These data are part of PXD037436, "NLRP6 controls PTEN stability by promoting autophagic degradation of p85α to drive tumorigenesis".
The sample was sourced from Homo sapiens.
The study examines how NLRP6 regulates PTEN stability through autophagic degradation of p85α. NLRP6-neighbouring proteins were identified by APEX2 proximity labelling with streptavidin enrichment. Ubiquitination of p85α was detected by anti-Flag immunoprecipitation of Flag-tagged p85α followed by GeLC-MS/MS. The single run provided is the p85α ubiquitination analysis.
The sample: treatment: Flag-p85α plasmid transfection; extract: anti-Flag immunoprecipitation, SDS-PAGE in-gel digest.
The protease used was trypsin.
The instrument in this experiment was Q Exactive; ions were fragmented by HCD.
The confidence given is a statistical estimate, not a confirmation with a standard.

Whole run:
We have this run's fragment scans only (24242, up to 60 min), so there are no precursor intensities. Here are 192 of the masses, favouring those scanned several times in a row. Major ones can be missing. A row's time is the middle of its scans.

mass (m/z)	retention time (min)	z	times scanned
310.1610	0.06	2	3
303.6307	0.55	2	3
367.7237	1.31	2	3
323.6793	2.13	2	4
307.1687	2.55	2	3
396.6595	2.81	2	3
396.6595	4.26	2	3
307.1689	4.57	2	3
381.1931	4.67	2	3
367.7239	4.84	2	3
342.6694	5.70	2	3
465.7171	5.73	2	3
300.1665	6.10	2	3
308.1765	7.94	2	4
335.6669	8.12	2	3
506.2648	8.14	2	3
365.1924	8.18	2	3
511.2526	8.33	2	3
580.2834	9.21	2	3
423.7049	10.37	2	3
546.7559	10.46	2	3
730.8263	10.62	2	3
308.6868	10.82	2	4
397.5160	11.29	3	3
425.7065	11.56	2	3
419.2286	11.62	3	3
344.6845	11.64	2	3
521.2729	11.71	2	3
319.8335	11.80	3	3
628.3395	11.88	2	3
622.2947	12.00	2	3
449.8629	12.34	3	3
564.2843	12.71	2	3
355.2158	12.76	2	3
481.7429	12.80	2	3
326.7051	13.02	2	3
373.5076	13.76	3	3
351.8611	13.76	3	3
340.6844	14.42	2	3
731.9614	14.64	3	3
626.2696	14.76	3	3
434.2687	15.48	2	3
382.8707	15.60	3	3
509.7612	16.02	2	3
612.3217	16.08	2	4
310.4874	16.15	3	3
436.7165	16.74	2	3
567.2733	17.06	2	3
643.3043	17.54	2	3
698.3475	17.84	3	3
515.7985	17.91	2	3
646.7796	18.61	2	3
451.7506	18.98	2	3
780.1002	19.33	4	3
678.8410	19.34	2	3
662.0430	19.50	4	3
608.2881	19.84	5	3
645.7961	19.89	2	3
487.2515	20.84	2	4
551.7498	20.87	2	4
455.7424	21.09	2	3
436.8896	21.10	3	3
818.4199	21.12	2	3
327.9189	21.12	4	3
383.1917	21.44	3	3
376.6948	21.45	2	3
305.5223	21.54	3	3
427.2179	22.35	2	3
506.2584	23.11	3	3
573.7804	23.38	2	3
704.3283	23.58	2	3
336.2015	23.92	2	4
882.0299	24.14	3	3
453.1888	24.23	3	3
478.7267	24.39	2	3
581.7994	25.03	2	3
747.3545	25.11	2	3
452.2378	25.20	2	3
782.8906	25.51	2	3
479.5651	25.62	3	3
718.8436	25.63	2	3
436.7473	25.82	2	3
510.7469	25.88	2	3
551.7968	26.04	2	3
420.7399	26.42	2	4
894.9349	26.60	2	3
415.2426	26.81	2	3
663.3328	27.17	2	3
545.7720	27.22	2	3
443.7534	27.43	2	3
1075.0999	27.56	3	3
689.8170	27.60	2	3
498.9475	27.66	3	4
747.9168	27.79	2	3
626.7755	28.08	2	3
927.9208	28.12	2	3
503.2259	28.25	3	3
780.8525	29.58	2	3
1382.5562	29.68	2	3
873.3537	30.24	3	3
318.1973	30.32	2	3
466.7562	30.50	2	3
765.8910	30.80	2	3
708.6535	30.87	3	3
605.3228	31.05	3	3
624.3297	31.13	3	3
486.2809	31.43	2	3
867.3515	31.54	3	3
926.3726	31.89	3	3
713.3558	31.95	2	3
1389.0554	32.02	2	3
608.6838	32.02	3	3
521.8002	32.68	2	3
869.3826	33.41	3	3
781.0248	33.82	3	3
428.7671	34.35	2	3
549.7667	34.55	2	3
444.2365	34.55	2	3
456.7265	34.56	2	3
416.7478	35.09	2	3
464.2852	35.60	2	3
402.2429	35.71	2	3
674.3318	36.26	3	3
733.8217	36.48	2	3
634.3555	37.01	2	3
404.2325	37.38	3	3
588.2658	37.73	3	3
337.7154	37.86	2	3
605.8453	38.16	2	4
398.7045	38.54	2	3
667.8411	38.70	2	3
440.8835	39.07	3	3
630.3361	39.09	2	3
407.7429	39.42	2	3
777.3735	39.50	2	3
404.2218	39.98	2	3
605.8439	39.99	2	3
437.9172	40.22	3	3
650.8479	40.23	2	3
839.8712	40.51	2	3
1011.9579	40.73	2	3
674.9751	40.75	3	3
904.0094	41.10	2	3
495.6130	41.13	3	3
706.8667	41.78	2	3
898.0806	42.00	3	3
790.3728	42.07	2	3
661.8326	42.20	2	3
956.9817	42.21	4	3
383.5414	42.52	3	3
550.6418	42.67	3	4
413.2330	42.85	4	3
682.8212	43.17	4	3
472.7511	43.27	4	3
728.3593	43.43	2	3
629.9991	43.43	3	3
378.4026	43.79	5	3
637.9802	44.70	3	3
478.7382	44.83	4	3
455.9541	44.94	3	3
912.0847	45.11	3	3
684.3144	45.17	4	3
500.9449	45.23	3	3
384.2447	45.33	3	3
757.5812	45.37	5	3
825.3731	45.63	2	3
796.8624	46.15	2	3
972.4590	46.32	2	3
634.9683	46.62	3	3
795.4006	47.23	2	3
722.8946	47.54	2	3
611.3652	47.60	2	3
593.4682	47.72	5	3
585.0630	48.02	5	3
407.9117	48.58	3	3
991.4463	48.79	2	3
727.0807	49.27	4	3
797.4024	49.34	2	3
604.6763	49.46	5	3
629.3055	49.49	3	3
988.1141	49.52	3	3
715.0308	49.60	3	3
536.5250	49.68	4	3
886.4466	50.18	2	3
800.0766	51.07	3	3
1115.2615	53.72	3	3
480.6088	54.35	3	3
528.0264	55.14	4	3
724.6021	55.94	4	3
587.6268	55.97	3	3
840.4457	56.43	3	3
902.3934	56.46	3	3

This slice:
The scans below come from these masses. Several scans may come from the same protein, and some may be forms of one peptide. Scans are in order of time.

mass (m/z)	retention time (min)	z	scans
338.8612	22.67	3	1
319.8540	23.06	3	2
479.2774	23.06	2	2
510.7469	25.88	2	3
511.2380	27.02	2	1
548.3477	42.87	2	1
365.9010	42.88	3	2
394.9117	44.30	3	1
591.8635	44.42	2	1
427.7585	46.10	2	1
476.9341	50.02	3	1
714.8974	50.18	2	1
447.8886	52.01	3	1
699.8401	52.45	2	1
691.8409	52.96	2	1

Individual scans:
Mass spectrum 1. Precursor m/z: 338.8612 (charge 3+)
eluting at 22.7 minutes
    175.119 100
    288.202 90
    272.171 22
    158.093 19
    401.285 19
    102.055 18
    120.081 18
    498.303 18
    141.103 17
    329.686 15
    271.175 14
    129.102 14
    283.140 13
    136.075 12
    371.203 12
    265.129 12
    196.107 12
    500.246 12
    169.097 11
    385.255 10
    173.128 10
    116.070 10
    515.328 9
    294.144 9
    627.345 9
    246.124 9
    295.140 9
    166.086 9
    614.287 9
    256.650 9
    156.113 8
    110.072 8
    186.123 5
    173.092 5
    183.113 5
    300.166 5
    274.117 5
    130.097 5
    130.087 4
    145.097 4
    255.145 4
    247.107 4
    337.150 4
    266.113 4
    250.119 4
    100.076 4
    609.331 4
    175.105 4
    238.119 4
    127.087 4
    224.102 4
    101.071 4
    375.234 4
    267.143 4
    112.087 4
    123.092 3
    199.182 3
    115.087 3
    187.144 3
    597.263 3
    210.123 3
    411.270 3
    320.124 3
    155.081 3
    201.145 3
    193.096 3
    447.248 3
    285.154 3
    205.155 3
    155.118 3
Assignment: (cam)-NKAENLLR
Probability correct: 75%
Other possibilities: something unlisted - 25%
Protein: Phosphatidylinositol 3-kinase regulatory subunit alpha (PIK3R1, P27986), if the peptide is right
Explained peaks: imm. E at 102.06, imm. R-NH3 at 112.09, y1-NH3 at 158.09, y1 at 175.12, y3^2 at 201.15, y2-NH3 at 271.18, a2 at 272.17, b2-NH3 at 283.14, y2 at 288.20, b2 at 300.17, b3 at 371.20, y3 at 401.29, y4-NH3 at 498.30, b4 at 500.25, y4 at 515.33, b5-NH3 at 597.26, b5 at 614.29, y5-NH3 at 627.35

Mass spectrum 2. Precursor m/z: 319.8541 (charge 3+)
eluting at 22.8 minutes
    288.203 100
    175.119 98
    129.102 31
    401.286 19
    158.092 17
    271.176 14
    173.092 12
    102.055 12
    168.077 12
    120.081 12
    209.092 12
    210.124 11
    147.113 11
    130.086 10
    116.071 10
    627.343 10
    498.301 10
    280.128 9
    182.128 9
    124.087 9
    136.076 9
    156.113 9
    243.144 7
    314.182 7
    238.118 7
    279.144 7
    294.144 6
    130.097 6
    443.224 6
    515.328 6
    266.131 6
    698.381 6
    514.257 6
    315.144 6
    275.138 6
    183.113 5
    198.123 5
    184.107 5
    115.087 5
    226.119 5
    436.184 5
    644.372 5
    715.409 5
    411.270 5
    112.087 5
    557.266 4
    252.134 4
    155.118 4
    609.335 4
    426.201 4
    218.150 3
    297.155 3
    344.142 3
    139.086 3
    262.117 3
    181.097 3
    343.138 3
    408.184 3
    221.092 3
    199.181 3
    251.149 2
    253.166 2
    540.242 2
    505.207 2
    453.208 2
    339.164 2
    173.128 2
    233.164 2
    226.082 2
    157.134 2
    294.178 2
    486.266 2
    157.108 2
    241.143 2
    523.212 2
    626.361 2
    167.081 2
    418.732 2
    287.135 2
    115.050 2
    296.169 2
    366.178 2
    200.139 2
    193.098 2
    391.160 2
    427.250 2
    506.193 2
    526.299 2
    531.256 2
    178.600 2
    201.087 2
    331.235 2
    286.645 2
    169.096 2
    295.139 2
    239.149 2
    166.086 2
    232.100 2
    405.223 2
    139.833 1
Assignment: NKAENLLR
Probability correct: 99%
Protein: Phosphatidylinositol 3-kinase regulatory subunit alpha (PIK3R1, P27986)
Explained peaks: imm. E at 102.06, imm. R-NH3 at 112.09, y1-H2O at 157.11, y1-NH3 at 158.09, internal AE-CO at 173.09, y1 at 175.12, internal KA at 200.14, internal AE at 201.09, b2-NH3 at 226.12, b2 at 243.14, y2-NH3 at 271.18, y2 at 288.20, b3-H2O at 296.17, b3-NH3 at 297.16, b3 at 314.18, y3 at 401.29, b4-NH3 at 426.20, b4 at 443.22, y4-NH3 at 498.30, y4 at 515.33, b5-NH3 at 540.24, b5 at 557.27, y5-H2O at 626.36, y5-NH3 at 627.34, y5 at 644.37, y6-NH3 at 698.38, y6 at 715.41

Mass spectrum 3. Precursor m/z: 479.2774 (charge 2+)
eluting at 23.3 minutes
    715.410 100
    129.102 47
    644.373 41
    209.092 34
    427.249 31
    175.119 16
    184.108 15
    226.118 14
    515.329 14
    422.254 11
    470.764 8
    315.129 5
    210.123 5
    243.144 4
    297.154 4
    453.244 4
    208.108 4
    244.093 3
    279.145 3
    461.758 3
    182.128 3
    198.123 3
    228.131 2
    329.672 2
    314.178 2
Same neutral mass as scan 2, in a different charge state. Shared peaks include scan 2's b2, b3, y1, y4, y5 and y6.
Assignment: NKAENLLR
Probability correct: 99%
Protein: Phosphatidylinositol 3-kinase regulatory subunit alpha (PIK3R1, P27986)
Explained peaks: y1 at 175.12, b2-NH3 at 226.12, b2 at 243.14, internal EN at 244.09, b3-NH3 at 297.15, b3 at 314.18, internal AEN at 315.13, y7^2 at 422.25, prec-NH3^2 at 470.76, y4 at 515.33, y5 at 644.37, y6 at 715.41

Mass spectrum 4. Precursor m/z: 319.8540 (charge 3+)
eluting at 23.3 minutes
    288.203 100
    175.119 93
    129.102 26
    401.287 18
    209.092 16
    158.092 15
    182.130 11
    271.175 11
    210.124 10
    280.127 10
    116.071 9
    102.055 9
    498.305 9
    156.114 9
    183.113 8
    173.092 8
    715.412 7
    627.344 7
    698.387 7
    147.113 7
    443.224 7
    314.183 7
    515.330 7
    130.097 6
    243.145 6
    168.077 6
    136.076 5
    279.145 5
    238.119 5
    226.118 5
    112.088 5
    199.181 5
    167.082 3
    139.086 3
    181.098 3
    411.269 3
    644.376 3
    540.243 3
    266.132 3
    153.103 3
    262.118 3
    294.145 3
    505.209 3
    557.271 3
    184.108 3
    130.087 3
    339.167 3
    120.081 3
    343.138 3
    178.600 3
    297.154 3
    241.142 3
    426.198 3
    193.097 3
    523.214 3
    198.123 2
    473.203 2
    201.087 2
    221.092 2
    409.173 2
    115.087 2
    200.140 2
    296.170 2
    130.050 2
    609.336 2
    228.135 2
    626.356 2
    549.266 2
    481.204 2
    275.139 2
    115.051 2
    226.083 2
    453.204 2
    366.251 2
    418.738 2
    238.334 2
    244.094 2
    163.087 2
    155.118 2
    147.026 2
The same neutral mass as scan 3, in a different charge state and at about the same time. The peaks in common include that scan's b2, b3, y1, y4, y5 and y6.
Assignment: NKAENLLR
Probability correct: 99%
Protein: Phosphatidylinositol 3-kinase regulatory subunit alpha (PIK3R1, P27986)
Explained peaks: imm. E at 102.06, imm. R-NH3 at 112.09, y1-NH3 at 158.09, internal AE-CO at 173.09, y1 at 175.12, internal KA at 200.14, internal AE at 201.09, internal EN-H2O at 226.08, b2-NH3 at 226.12, internal NL at 228.14, b2 at 243.15, internal EN at 244.09, y2-NH3 at 271.18, y2 at 288.20, b3-H2O at 296.17, b3-NH3 at 297.15, b3 at 314.18, y3 at 401.29, b4-NH3 at 426.20, b4 at 443.22, y4-NH3 at 498.31, y4 at 515.33, b5-NH3 at 540.24, b5 at 557.27, y5-H2O at 626.36, y5-NH3 at 627.34, y5 at 644.38, y6-NH3 at 698.39, y6 at 715.41

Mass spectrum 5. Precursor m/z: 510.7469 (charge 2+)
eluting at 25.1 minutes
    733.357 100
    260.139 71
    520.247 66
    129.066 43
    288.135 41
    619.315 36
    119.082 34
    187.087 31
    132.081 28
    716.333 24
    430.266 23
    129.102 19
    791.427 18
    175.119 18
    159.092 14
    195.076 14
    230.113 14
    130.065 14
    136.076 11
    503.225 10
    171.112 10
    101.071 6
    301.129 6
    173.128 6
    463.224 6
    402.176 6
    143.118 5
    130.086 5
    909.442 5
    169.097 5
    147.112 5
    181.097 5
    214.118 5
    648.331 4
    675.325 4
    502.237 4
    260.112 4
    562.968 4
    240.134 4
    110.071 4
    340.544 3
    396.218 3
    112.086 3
Assignment: TWNVGSSNR
Probability correct: 99%
Protein: Phosphatidylinositol 3-kinase regulatory subunit alpha (PIK3R1, P27986)
Explained peaks: imm. R-NH3 at 112.09, imm. W at 159.09, y1 at 175.12, internal NV at 214.12, a2 at 260.14, b2 at 288.14, internal WN at 301.13, b3 at 402.18, y4 at 463.22, prec-NH3^2 at 502.24, y5-NH3 at 503.23, y5 at 520.25, y6 at 619.32, y7-NH3 at 716.33, y7 at 733.36

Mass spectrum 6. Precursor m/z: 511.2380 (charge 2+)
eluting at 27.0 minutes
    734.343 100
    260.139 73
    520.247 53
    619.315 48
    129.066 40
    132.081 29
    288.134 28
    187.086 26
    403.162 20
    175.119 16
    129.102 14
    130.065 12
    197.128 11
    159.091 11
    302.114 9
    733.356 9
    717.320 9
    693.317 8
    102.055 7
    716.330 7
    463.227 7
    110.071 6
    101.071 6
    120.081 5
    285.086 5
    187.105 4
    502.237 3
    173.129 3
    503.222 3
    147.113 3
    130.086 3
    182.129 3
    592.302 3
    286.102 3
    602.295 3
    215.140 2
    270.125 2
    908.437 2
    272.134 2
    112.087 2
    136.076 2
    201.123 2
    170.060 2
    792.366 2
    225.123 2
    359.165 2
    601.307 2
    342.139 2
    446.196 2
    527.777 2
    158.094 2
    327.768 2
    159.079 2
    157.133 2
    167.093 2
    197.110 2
Compared with scan 5, the neutral mass is about 0.98 Da heavier. Recurring here: that scan's b2, y1, y4, y5 and y6. Moved by the same mass: scan 5's b3 to 403.16, y7 to 734.34.
Assignment: TWN(deam)VGSSNR
Probability correct: 99%
Protein: Phosphatidylinositol 3-kinase regulatory subunit alpha (PIK3R1, P27986)
Explained peaks: imm. R-NH3 at 112.09, y1-NH3 at 158.09, imm. W at 159.09, y1 at 175.12, a2 at 260.14, b2-H2O at 270.13, y2-NH3 at 272.13, b2 at 288.13, internal WN(deam) at 302.11, y3-NH3 at 359.17, b3 at 403.16, y4-NH3 at 446.20, y4 at 463.23, y5-NH3 at 503.22, y5 at 520.25, y6-H2O at 601.31, y6-NH3 at 602.30, y6 at 619.32, y7-H2O at 716.33, y7-NH3 at 717.32, y7 at 734.34

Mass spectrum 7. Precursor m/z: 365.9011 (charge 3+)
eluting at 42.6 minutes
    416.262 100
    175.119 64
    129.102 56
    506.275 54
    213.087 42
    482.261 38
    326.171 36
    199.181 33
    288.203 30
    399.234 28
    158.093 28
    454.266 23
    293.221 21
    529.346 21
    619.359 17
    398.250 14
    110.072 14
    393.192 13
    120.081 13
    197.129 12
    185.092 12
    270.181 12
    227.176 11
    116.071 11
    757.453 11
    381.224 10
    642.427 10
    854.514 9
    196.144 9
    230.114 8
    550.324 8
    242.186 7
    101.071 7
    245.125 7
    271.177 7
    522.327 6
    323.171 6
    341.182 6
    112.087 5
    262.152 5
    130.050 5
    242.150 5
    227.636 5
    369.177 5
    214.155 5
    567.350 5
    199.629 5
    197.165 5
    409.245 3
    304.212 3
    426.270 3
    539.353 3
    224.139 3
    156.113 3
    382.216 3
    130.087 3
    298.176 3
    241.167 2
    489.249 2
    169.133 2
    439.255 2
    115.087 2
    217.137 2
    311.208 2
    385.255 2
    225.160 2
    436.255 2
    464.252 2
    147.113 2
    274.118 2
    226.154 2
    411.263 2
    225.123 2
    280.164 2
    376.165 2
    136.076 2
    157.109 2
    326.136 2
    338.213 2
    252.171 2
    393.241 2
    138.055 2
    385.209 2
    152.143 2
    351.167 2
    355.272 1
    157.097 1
Assignment: IKPDLIQLR
Probability correct: 98%
Protein: Phosphatidylinositol 3-kinase regulatory subunit alpha (PIK3R1, P27986) (or a close relative)
Explained peaks: imm. Q at 101.07, imm. R-NH3 at 112.09, y1-H2O at 157.11, y1-NH3 at 158.09, y1 at 175.12, b2-NH3 at 225.16, b4^2 at 227.64, b2 at 242.19, y2-NH3 at 271.18, y2 at 288.20, internal PDL at 326.17, internal KPD at 341.18, y3-H2O at 398.25, y3-NH3 at 399.23, y3 at 416.26, a4 at 426.27, b4-H2O at 436.26, internal PDLI at 439.26, b4 at 454.27, y4 at 529.35, a5 at 539.35, b5-NH3 at 550.32, b5 at 567.35, y5 at 642.43, y6 at 757.45, y7 at 854.51

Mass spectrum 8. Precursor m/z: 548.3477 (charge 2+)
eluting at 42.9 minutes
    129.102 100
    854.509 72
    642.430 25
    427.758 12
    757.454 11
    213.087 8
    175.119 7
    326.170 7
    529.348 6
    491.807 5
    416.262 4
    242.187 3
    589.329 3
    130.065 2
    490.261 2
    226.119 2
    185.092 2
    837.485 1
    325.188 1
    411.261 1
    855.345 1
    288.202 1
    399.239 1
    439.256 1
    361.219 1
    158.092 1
The same neutral mass as scan 7, in a different charge state and at about the same time. The peaks in common include that scan's b2, y1, y2, y3, y4, y5, y6 and y7.
Assignment: IKPDLIQLR
Probability correct: 99%
Protein: Phosphatidylinositol 3-kinase regulatory subunit alpha (PIK3R1, P27986) (or a close relative)
Explained peaks: y1-NH3 at 158.09, y1 at 175.12, internal PD-CO at 185.09, internal PD at 213.09, b2 at 242.19, y2 at 288.20, internal PDL at 326.17, y3-NH3 at 399.24, y3 at 416.26, y7^2 at 427.76, internal PDLI at 439.26, y8^2 at 491.81, y4 at 529.35, y5 at 642.43, y6 at 757.45, y7-NH3 at 837.49, y7 at 854.51

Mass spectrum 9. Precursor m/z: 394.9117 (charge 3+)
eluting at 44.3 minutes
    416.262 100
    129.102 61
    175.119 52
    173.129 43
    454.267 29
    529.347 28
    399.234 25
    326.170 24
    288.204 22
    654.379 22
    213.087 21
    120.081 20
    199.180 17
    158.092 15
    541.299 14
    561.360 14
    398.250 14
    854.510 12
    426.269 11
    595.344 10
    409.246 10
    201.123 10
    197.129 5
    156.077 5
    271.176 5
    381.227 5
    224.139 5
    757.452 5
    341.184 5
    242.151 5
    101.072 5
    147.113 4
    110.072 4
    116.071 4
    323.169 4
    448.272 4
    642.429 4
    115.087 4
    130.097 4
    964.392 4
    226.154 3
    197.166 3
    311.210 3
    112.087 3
Compared with scan 7, the neutral mass is about 87.03 Da heavier. Shared peaks include that scan's y1, y2, y3, y4, y5, y6 and y7. Moved by the same mass: scan 7's b4 to 541.30 (b5 here), b5 to 654.38 (b6 here).
Assignment: SIKPDLIQLR
Probability correct: 99%
Protein: Phosphatidylinositol 3-kinase regulatory subunit alpha (PIK3R1, P27986) (or a close relative)
Explained peaks: imm. Q at 101.07, imm. R-NH3 at 112.09, y1-NH3 at 158.09, a2 at 173.13, y1 at 175.12, b2 at 201.12, internal PD at 213.09, internal KP at 226.15, internal IQ at 242.15, y2-NH3 at 271.18, y2 at 288.20, b3-H2O at 311.21, internal PDL at 326.17, internal KPD at 341.18, y3-H2O at 398.25, y3-NH3 at 399.23, b4-NH3 at 409.25, y3 at 416.26, b4 at 426.27, b8^2 at 448.27, internal IKPD at 454.27, y4 at 529.35, b5 at 541.30, y5 at 642.43, b6 at 654.38, y6 at 757.45, y7 at 854.51

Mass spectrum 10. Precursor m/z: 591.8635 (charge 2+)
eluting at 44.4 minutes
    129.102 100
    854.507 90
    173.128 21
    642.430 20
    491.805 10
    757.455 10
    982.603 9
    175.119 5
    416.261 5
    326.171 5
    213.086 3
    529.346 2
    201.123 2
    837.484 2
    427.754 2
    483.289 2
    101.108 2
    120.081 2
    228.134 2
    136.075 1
The same neutral mass as scan 9, at another charge and at about the same time. Shared peaks include that scan's b2, y1, y3, y4, y5, y6 and y7.
Assignment: SIKPDLIQLR
Probability correct: 99%
Protein: Phosphatidylinositol 3-kinase regulatory subunit alpha (PIK3R1, P27986) (or a close relative)
Explained peaks: imm. K at 101.11, a2 at 173.13, y1 at 175.12, b2 at 201.12, internal PD at 213.09, internal PDL at 326.17, y3 at 416.26, y7^2 at 427.75, y8-NH3^2 at 483.29, y8^2 at 491.81, y4 at 529.35, y5 at 642.43, y6 at 757.46, y7-NH3 at 837.48, y7 at 854.51, y8 at 982.60

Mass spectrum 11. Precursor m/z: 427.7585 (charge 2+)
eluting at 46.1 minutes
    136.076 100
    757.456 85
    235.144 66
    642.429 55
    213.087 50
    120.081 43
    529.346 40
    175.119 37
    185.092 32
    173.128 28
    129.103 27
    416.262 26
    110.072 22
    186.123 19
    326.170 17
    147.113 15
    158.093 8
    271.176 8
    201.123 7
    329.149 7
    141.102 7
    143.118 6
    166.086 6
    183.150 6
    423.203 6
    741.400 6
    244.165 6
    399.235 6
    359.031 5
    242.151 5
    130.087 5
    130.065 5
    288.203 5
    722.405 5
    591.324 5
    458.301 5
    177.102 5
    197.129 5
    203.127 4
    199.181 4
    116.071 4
Relative to scan 8, the neutral mass is about 241.18 Da lighter. The peaks in common include that scan's y1, y2, y3, y4, y5 and y6.
Assignment: PDLIQLR
Probability correct: 99%
Protein: Phosphatidylinositol 3-kinase regulatory subunit alpha (PIK3R1, P27986) (or a close relative)
Explained peaks: y1-NH3 at 158.09, y1 at 175.12, a2 at 185.09, b2 at 213.09, internal IQ at 242.15, y2-NH3 at 271.18, y2 at 288.20, b3 at 326.17, y3-NH3 at 399.24, y3 at 416.26, y4 at 529.35, y5 at 642.43, y6 at 757.46

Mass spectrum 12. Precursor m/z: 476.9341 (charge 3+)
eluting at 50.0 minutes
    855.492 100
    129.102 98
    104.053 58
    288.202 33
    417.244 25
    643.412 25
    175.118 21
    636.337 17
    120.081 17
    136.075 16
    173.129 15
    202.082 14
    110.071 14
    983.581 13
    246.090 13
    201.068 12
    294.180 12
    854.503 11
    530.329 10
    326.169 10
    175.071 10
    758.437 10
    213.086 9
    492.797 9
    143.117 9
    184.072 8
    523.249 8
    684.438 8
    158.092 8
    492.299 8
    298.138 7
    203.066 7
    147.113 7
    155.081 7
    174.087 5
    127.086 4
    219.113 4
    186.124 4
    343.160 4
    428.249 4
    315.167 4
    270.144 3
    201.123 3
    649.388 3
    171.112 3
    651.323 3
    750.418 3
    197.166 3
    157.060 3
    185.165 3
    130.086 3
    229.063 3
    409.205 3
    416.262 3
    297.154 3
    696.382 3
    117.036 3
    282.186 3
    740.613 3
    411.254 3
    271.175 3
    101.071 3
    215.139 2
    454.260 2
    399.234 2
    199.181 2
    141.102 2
Assignment: MNSIKPDLIQ(deam)LR
Probability correct: 99%
Protein: Phosphatidylinositol 3-kinase regulatory subunit alpha (PIK3R1, P27986) (or a close relative)
Explained peaks: imm. M at 104.05, y1-NH3 at 158.09, internal SI-CO at 173.13, internal NS-CO at 174.09, y1 at 175.12, internal NS-H2O at 184.07, internal SI at 201.12, internal NS at 202.08, internal PD at 213.09, b2-NH3 at 229.06, b2 at 246.09, y2-NH3 at 271.18, y2 at 288.20, internal NSI-H2O at 297.15, internal NSI at 315.17, internal PDL at 326.17, y3-H2O at 399.23, y3 at 417.24, y7^2 at 428.25, y8^2 at 492.30, y8^2 isotope at 492.80, y4 at 530.33, y5 at 643.41, y6 at 758.44, y7 at 855.49, y8 at 983.58

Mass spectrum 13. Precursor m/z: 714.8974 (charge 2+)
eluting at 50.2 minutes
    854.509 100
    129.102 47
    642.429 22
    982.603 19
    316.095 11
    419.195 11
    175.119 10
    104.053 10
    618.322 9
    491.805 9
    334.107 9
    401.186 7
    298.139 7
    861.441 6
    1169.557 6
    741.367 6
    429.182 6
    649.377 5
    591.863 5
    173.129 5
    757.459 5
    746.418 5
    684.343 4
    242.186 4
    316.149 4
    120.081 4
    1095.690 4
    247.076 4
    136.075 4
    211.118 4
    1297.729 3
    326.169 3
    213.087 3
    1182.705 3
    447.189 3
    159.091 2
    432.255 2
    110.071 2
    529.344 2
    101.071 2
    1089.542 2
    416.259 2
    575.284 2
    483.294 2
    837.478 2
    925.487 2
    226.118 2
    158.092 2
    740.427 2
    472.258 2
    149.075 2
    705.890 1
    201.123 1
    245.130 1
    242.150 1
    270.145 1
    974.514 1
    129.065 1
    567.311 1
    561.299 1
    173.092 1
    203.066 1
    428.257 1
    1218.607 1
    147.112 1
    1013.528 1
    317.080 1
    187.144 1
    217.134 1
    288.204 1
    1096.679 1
Compared with scan 9, this peptide measures about 246.07 Da heavier. Shared peaks include that scan's y1, y2, y3, y4, y5, y6 and y7. Moved by the same mass: scan 9's b2 to 447.19 (b4 here).
Assignment: MN(deam)SIKPDLIQLR
Probability correct: 99%
Protein: Phosphatidylinositol 3-kinase regulatory subunit alpha (PIK3R1, P27986) (or a close relative)
Explained peaks: imm. Q at 101.07, imm. M at 104.05, y1-NH3 at 158.09, internal SI-CO at 173.13, y1 at 175.12, internal SI at 201.12, internal N(deam)S at 203.07, internal PD at 213.09, internal IQ at 242.15, internal IK at 242.19, b2 at 247.08, y2 at 288.20, internal N(deam)SI-H2O at 298.14, b3-H2O at 316.10, internal N(deam)SI at 316.15, b3-NH3 at 317.08, internal PDL at 326.17, b3 at 334.11, y3 at 416.26, a4 at 419.20, b4-H2O at 429.18, b4 at 447.19, y8-NH3^2 at 483.29, y8^2 at 491.81, y4 at 529.34, internal PDLIQ at 567.31, b5 at 575.28, y10^2 at 591.86, y5 at 642.43, y11^2 at 649.38, prec-H2O^2 at 705.89, y6-NH3 at 740.43, y6 at 757.46, y7-NH3 at 837.48, y7 at 854.51, y8 at 982.60, b9 at 1013.53, y9 at 1095.69, y10 at 1182.71, y11 at 1297.73

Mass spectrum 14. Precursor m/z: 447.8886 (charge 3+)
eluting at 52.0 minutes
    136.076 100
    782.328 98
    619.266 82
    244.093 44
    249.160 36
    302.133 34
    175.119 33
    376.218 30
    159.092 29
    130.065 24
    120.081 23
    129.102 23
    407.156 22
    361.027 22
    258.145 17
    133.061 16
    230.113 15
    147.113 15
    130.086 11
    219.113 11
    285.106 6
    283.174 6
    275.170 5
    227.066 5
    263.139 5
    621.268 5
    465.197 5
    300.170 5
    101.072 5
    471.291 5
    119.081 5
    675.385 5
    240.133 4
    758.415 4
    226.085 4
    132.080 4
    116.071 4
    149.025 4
Assignment: DQYLM(ox)WLTQK
Probability correct: 99%
Protein: Phosphatidylinositol 3-kinase regulatory subunit alpha (PIK3R1, P27986)
Explained peaks: imm. Q at 101.07, y1-H2O at 129.10, y1-NH3 at 130.09, imm. Y at 136.08, y1 at 147.11, imm. W at 159.09, b2-H2O at 226.09, b2-NH3 at 227.07, b2 at 244.09, y2-NH3 at 258.15, y2 at 275.17, y3 at 376.22, b3 at 407.16, y4-H2O at 471.29, y5 at 675.39, y6-CH4SO at 758.42

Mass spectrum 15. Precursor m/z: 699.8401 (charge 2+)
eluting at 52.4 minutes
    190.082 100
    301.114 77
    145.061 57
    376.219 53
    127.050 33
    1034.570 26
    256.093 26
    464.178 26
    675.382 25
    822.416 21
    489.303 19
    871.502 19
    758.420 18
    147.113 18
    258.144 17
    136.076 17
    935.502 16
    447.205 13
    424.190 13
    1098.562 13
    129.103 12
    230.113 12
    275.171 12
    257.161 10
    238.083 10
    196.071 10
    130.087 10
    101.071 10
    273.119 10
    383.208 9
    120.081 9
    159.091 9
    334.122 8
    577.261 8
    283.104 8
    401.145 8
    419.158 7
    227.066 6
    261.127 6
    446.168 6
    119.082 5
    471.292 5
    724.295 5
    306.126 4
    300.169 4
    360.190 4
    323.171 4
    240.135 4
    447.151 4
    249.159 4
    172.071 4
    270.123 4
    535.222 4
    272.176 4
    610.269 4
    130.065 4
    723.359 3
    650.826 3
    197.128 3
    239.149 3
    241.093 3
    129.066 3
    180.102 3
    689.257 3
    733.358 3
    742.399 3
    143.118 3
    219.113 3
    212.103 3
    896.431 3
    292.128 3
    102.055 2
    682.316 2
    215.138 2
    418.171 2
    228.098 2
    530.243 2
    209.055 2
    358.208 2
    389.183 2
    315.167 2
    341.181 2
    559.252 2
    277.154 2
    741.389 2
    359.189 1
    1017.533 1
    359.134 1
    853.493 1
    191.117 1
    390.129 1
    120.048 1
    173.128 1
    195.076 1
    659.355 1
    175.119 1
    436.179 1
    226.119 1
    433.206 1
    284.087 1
Compared with scan 14, the neutral mass is about 57.02 Da heavier. Shared peaks include scan 14's y1, y2, y3 and y5. Shifted by that mass: that scan's b2 to 301.11, b3 to 464.18.
Assignment: (cam)-DQYLM(ox)WLTQK
Probability correct: 60%
Other possibilities: something unlisted - 40%
Protein: Phosphatidylinositol 3-kinase regulatory subunit alpha (PIK3R1, P27986), if the peptide is right
Explained peaks: imm. Q at 101.07, y1-H2O at 129.10, y1-NH3 at 130.09, imm. Y at 136.08, a1 at 145.06, y1 at 147.11, imm. W at 159.09, internal LT-H2O at 197.13, internal TQ-H2O at 212.10, internal LT at 215.14, internal TQ at 230.11, internal YL-CO at 249.16, y2-H2O at 257.16, y2-NH3 at 258.14, internal LM(ox) at 261.13, internal WL-CO at 272.18, a2 at 273.12, y2 at 275.17, internal YL at 277.15, b2-H2O at 283.10, b2-NH3 at 284.09, internal QY at 292.13, internal WL at 300.17, b2 at 301.11, internal M(ox)W-CO at 306.13, internal M(ox)W at 334.12, y3-H2O at 358.21, y3-NH3 at 359.19, y3 at 376.22, internal YLM(ox) at 424.19, a3 at 436.18, b3-H2O at 446.17, b3-NH3 at 447.15, internal LM(ox)W at 447.21, b3 at 464.18, y4-H2O at 471.29, y4 at 489.30, b4-H2O at 559.25, b4 at 577.26, internal YLM(ox)W at 610.27, y5 at 675.38, b5 at 724.30, y6-CH4SO at 758.42, y6 at 822.42, y7-CH4SO at 871.50, y7 at 935.50, y8-CH4SO at 1034.57, y8 at 1098.56

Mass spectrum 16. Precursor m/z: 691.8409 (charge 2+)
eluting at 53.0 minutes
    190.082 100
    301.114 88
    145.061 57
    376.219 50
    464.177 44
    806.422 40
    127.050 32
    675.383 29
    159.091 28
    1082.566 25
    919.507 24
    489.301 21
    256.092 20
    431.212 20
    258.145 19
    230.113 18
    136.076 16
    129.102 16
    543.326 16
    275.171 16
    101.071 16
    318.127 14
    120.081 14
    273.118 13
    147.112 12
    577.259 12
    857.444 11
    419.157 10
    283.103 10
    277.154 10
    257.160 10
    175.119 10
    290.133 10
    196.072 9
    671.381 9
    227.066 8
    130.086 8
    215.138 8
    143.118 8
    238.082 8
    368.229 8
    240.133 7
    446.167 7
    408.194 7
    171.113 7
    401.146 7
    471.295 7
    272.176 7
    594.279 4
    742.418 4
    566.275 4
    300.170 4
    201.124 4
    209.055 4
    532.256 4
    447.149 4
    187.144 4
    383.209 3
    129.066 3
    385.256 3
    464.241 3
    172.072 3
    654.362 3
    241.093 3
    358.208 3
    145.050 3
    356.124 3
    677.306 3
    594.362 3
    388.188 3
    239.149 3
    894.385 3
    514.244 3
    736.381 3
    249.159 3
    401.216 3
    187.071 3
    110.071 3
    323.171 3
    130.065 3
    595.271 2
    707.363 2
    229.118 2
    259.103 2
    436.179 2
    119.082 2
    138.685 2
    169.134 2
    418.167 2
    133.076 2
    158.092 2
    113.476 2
Relative to scan 14, the neutral mass is about 41.02 Da heavier. The peaks in common include that scan's y1, y2, y3 and y5.
Assignment: (cam)-DQYLMWLTQK
Probability correct: 70%
Other possibilities: something unlisted - 30%
Protein: Phosphatidylinositol 3-kinase regulatory subunit alpha (PIK3R1, P27986), if the peptide is right
Explained peaks: imm. Q at 101.07, y1-H2O at 129.10, y1-NH3 at 130.09, imm. Y at 136.08, a1 at 145.06, y1 at 147.11, imm. W at 159.09, internal LT-CO at 187.14, internal LT at 215.14, internal TQ at 230.11, internal YL-CO at 249.16, y2-H2O at 257.16, y2-NH3 at 258.15, internal WL-CO at 272.18, a2 at 273.12, y2 at 275.17, internal YL at 277.15, b2-H2O at 283.10, internal MW-CO at 290.13, internal WL at 300.17, b2 at 301.11, internal MW at 318.13, y3-H2O at 358.21, y3 at 376.22, internal WLT-H2O at 383.21, internal WLT at 401.22, internal YLM at 408.19, internal LMW at 431.21, a3 at 436.18, b3-H2O at 446.17, b3-NH3 at 447.15, b3 at 464.18, y4-H2O at 471.30, y4 at 489.30, internal MWLT at 532.26, b4 at 577.26, internal YLMW at 594.28, y5 at 675.38, y6 at 806.42, b6 at 894.39, y7 at 919.51, y8 at 1082.57

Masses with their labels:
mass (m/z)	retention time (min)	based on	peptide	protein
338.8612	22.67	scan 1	(cam)-NKAENLLR (uncertain)	PIK3R1, if the peptide is right
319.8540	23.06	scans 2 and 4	NKAENLLR	PIK3R1
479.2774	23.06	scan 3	NKAENLLR	PIK3R1
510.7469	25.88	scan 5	TWNVGSSNR	PIK3R1
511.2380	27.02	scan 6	TWN(deam)VGSSNR	PIK3R1
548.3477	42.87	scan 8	IKPDLIQLR	PIK3R1 (or a close relative)
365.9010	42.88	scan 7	IKPDLIQLR	PIK3R1 (or a close relative)
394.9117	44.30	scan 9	SIKPDLIQLR	PIK3R1 (or a close relative)
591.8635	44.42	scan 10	SIKPDLIQLR	PIK3R1 (or a close relative)
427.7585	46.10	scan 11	PDLIQLR	PIK3R1 (or a close relative)
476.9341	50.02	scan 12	MNSIKPDLIQ(deam)LR	PIK3R1 (or a close relative)
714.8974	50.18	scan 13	MN(deam)SIKPDLIQLR	PIK3R1 (or a close relative)
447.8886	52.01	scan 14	DQYLM(ox)WLTQK	PIK3R1
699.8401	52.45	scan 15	(cam)-DQYLM(ox)WLTQK (uncertain)	PIK3R1, if the peptide is right
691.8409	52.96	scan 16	(cam)-DQYLMWLTQK (uncertain)	PIK3R1, if the peptide is right

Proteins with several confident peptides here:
- Scans 2, 3, 4, 5, 6, 7, 8, 9, 10, 11, 12, 13 and 14: 7 peptides of Phosphatidylinositol 3-kinase regulatory subunit alpha (PIK3R1, P27986). These scans cover residues 563-574, 578-587 and 623-639 of its 724 residues. 4 of the peptides could also come from a close relative. Scans 1, 15 and 16 may belong here too.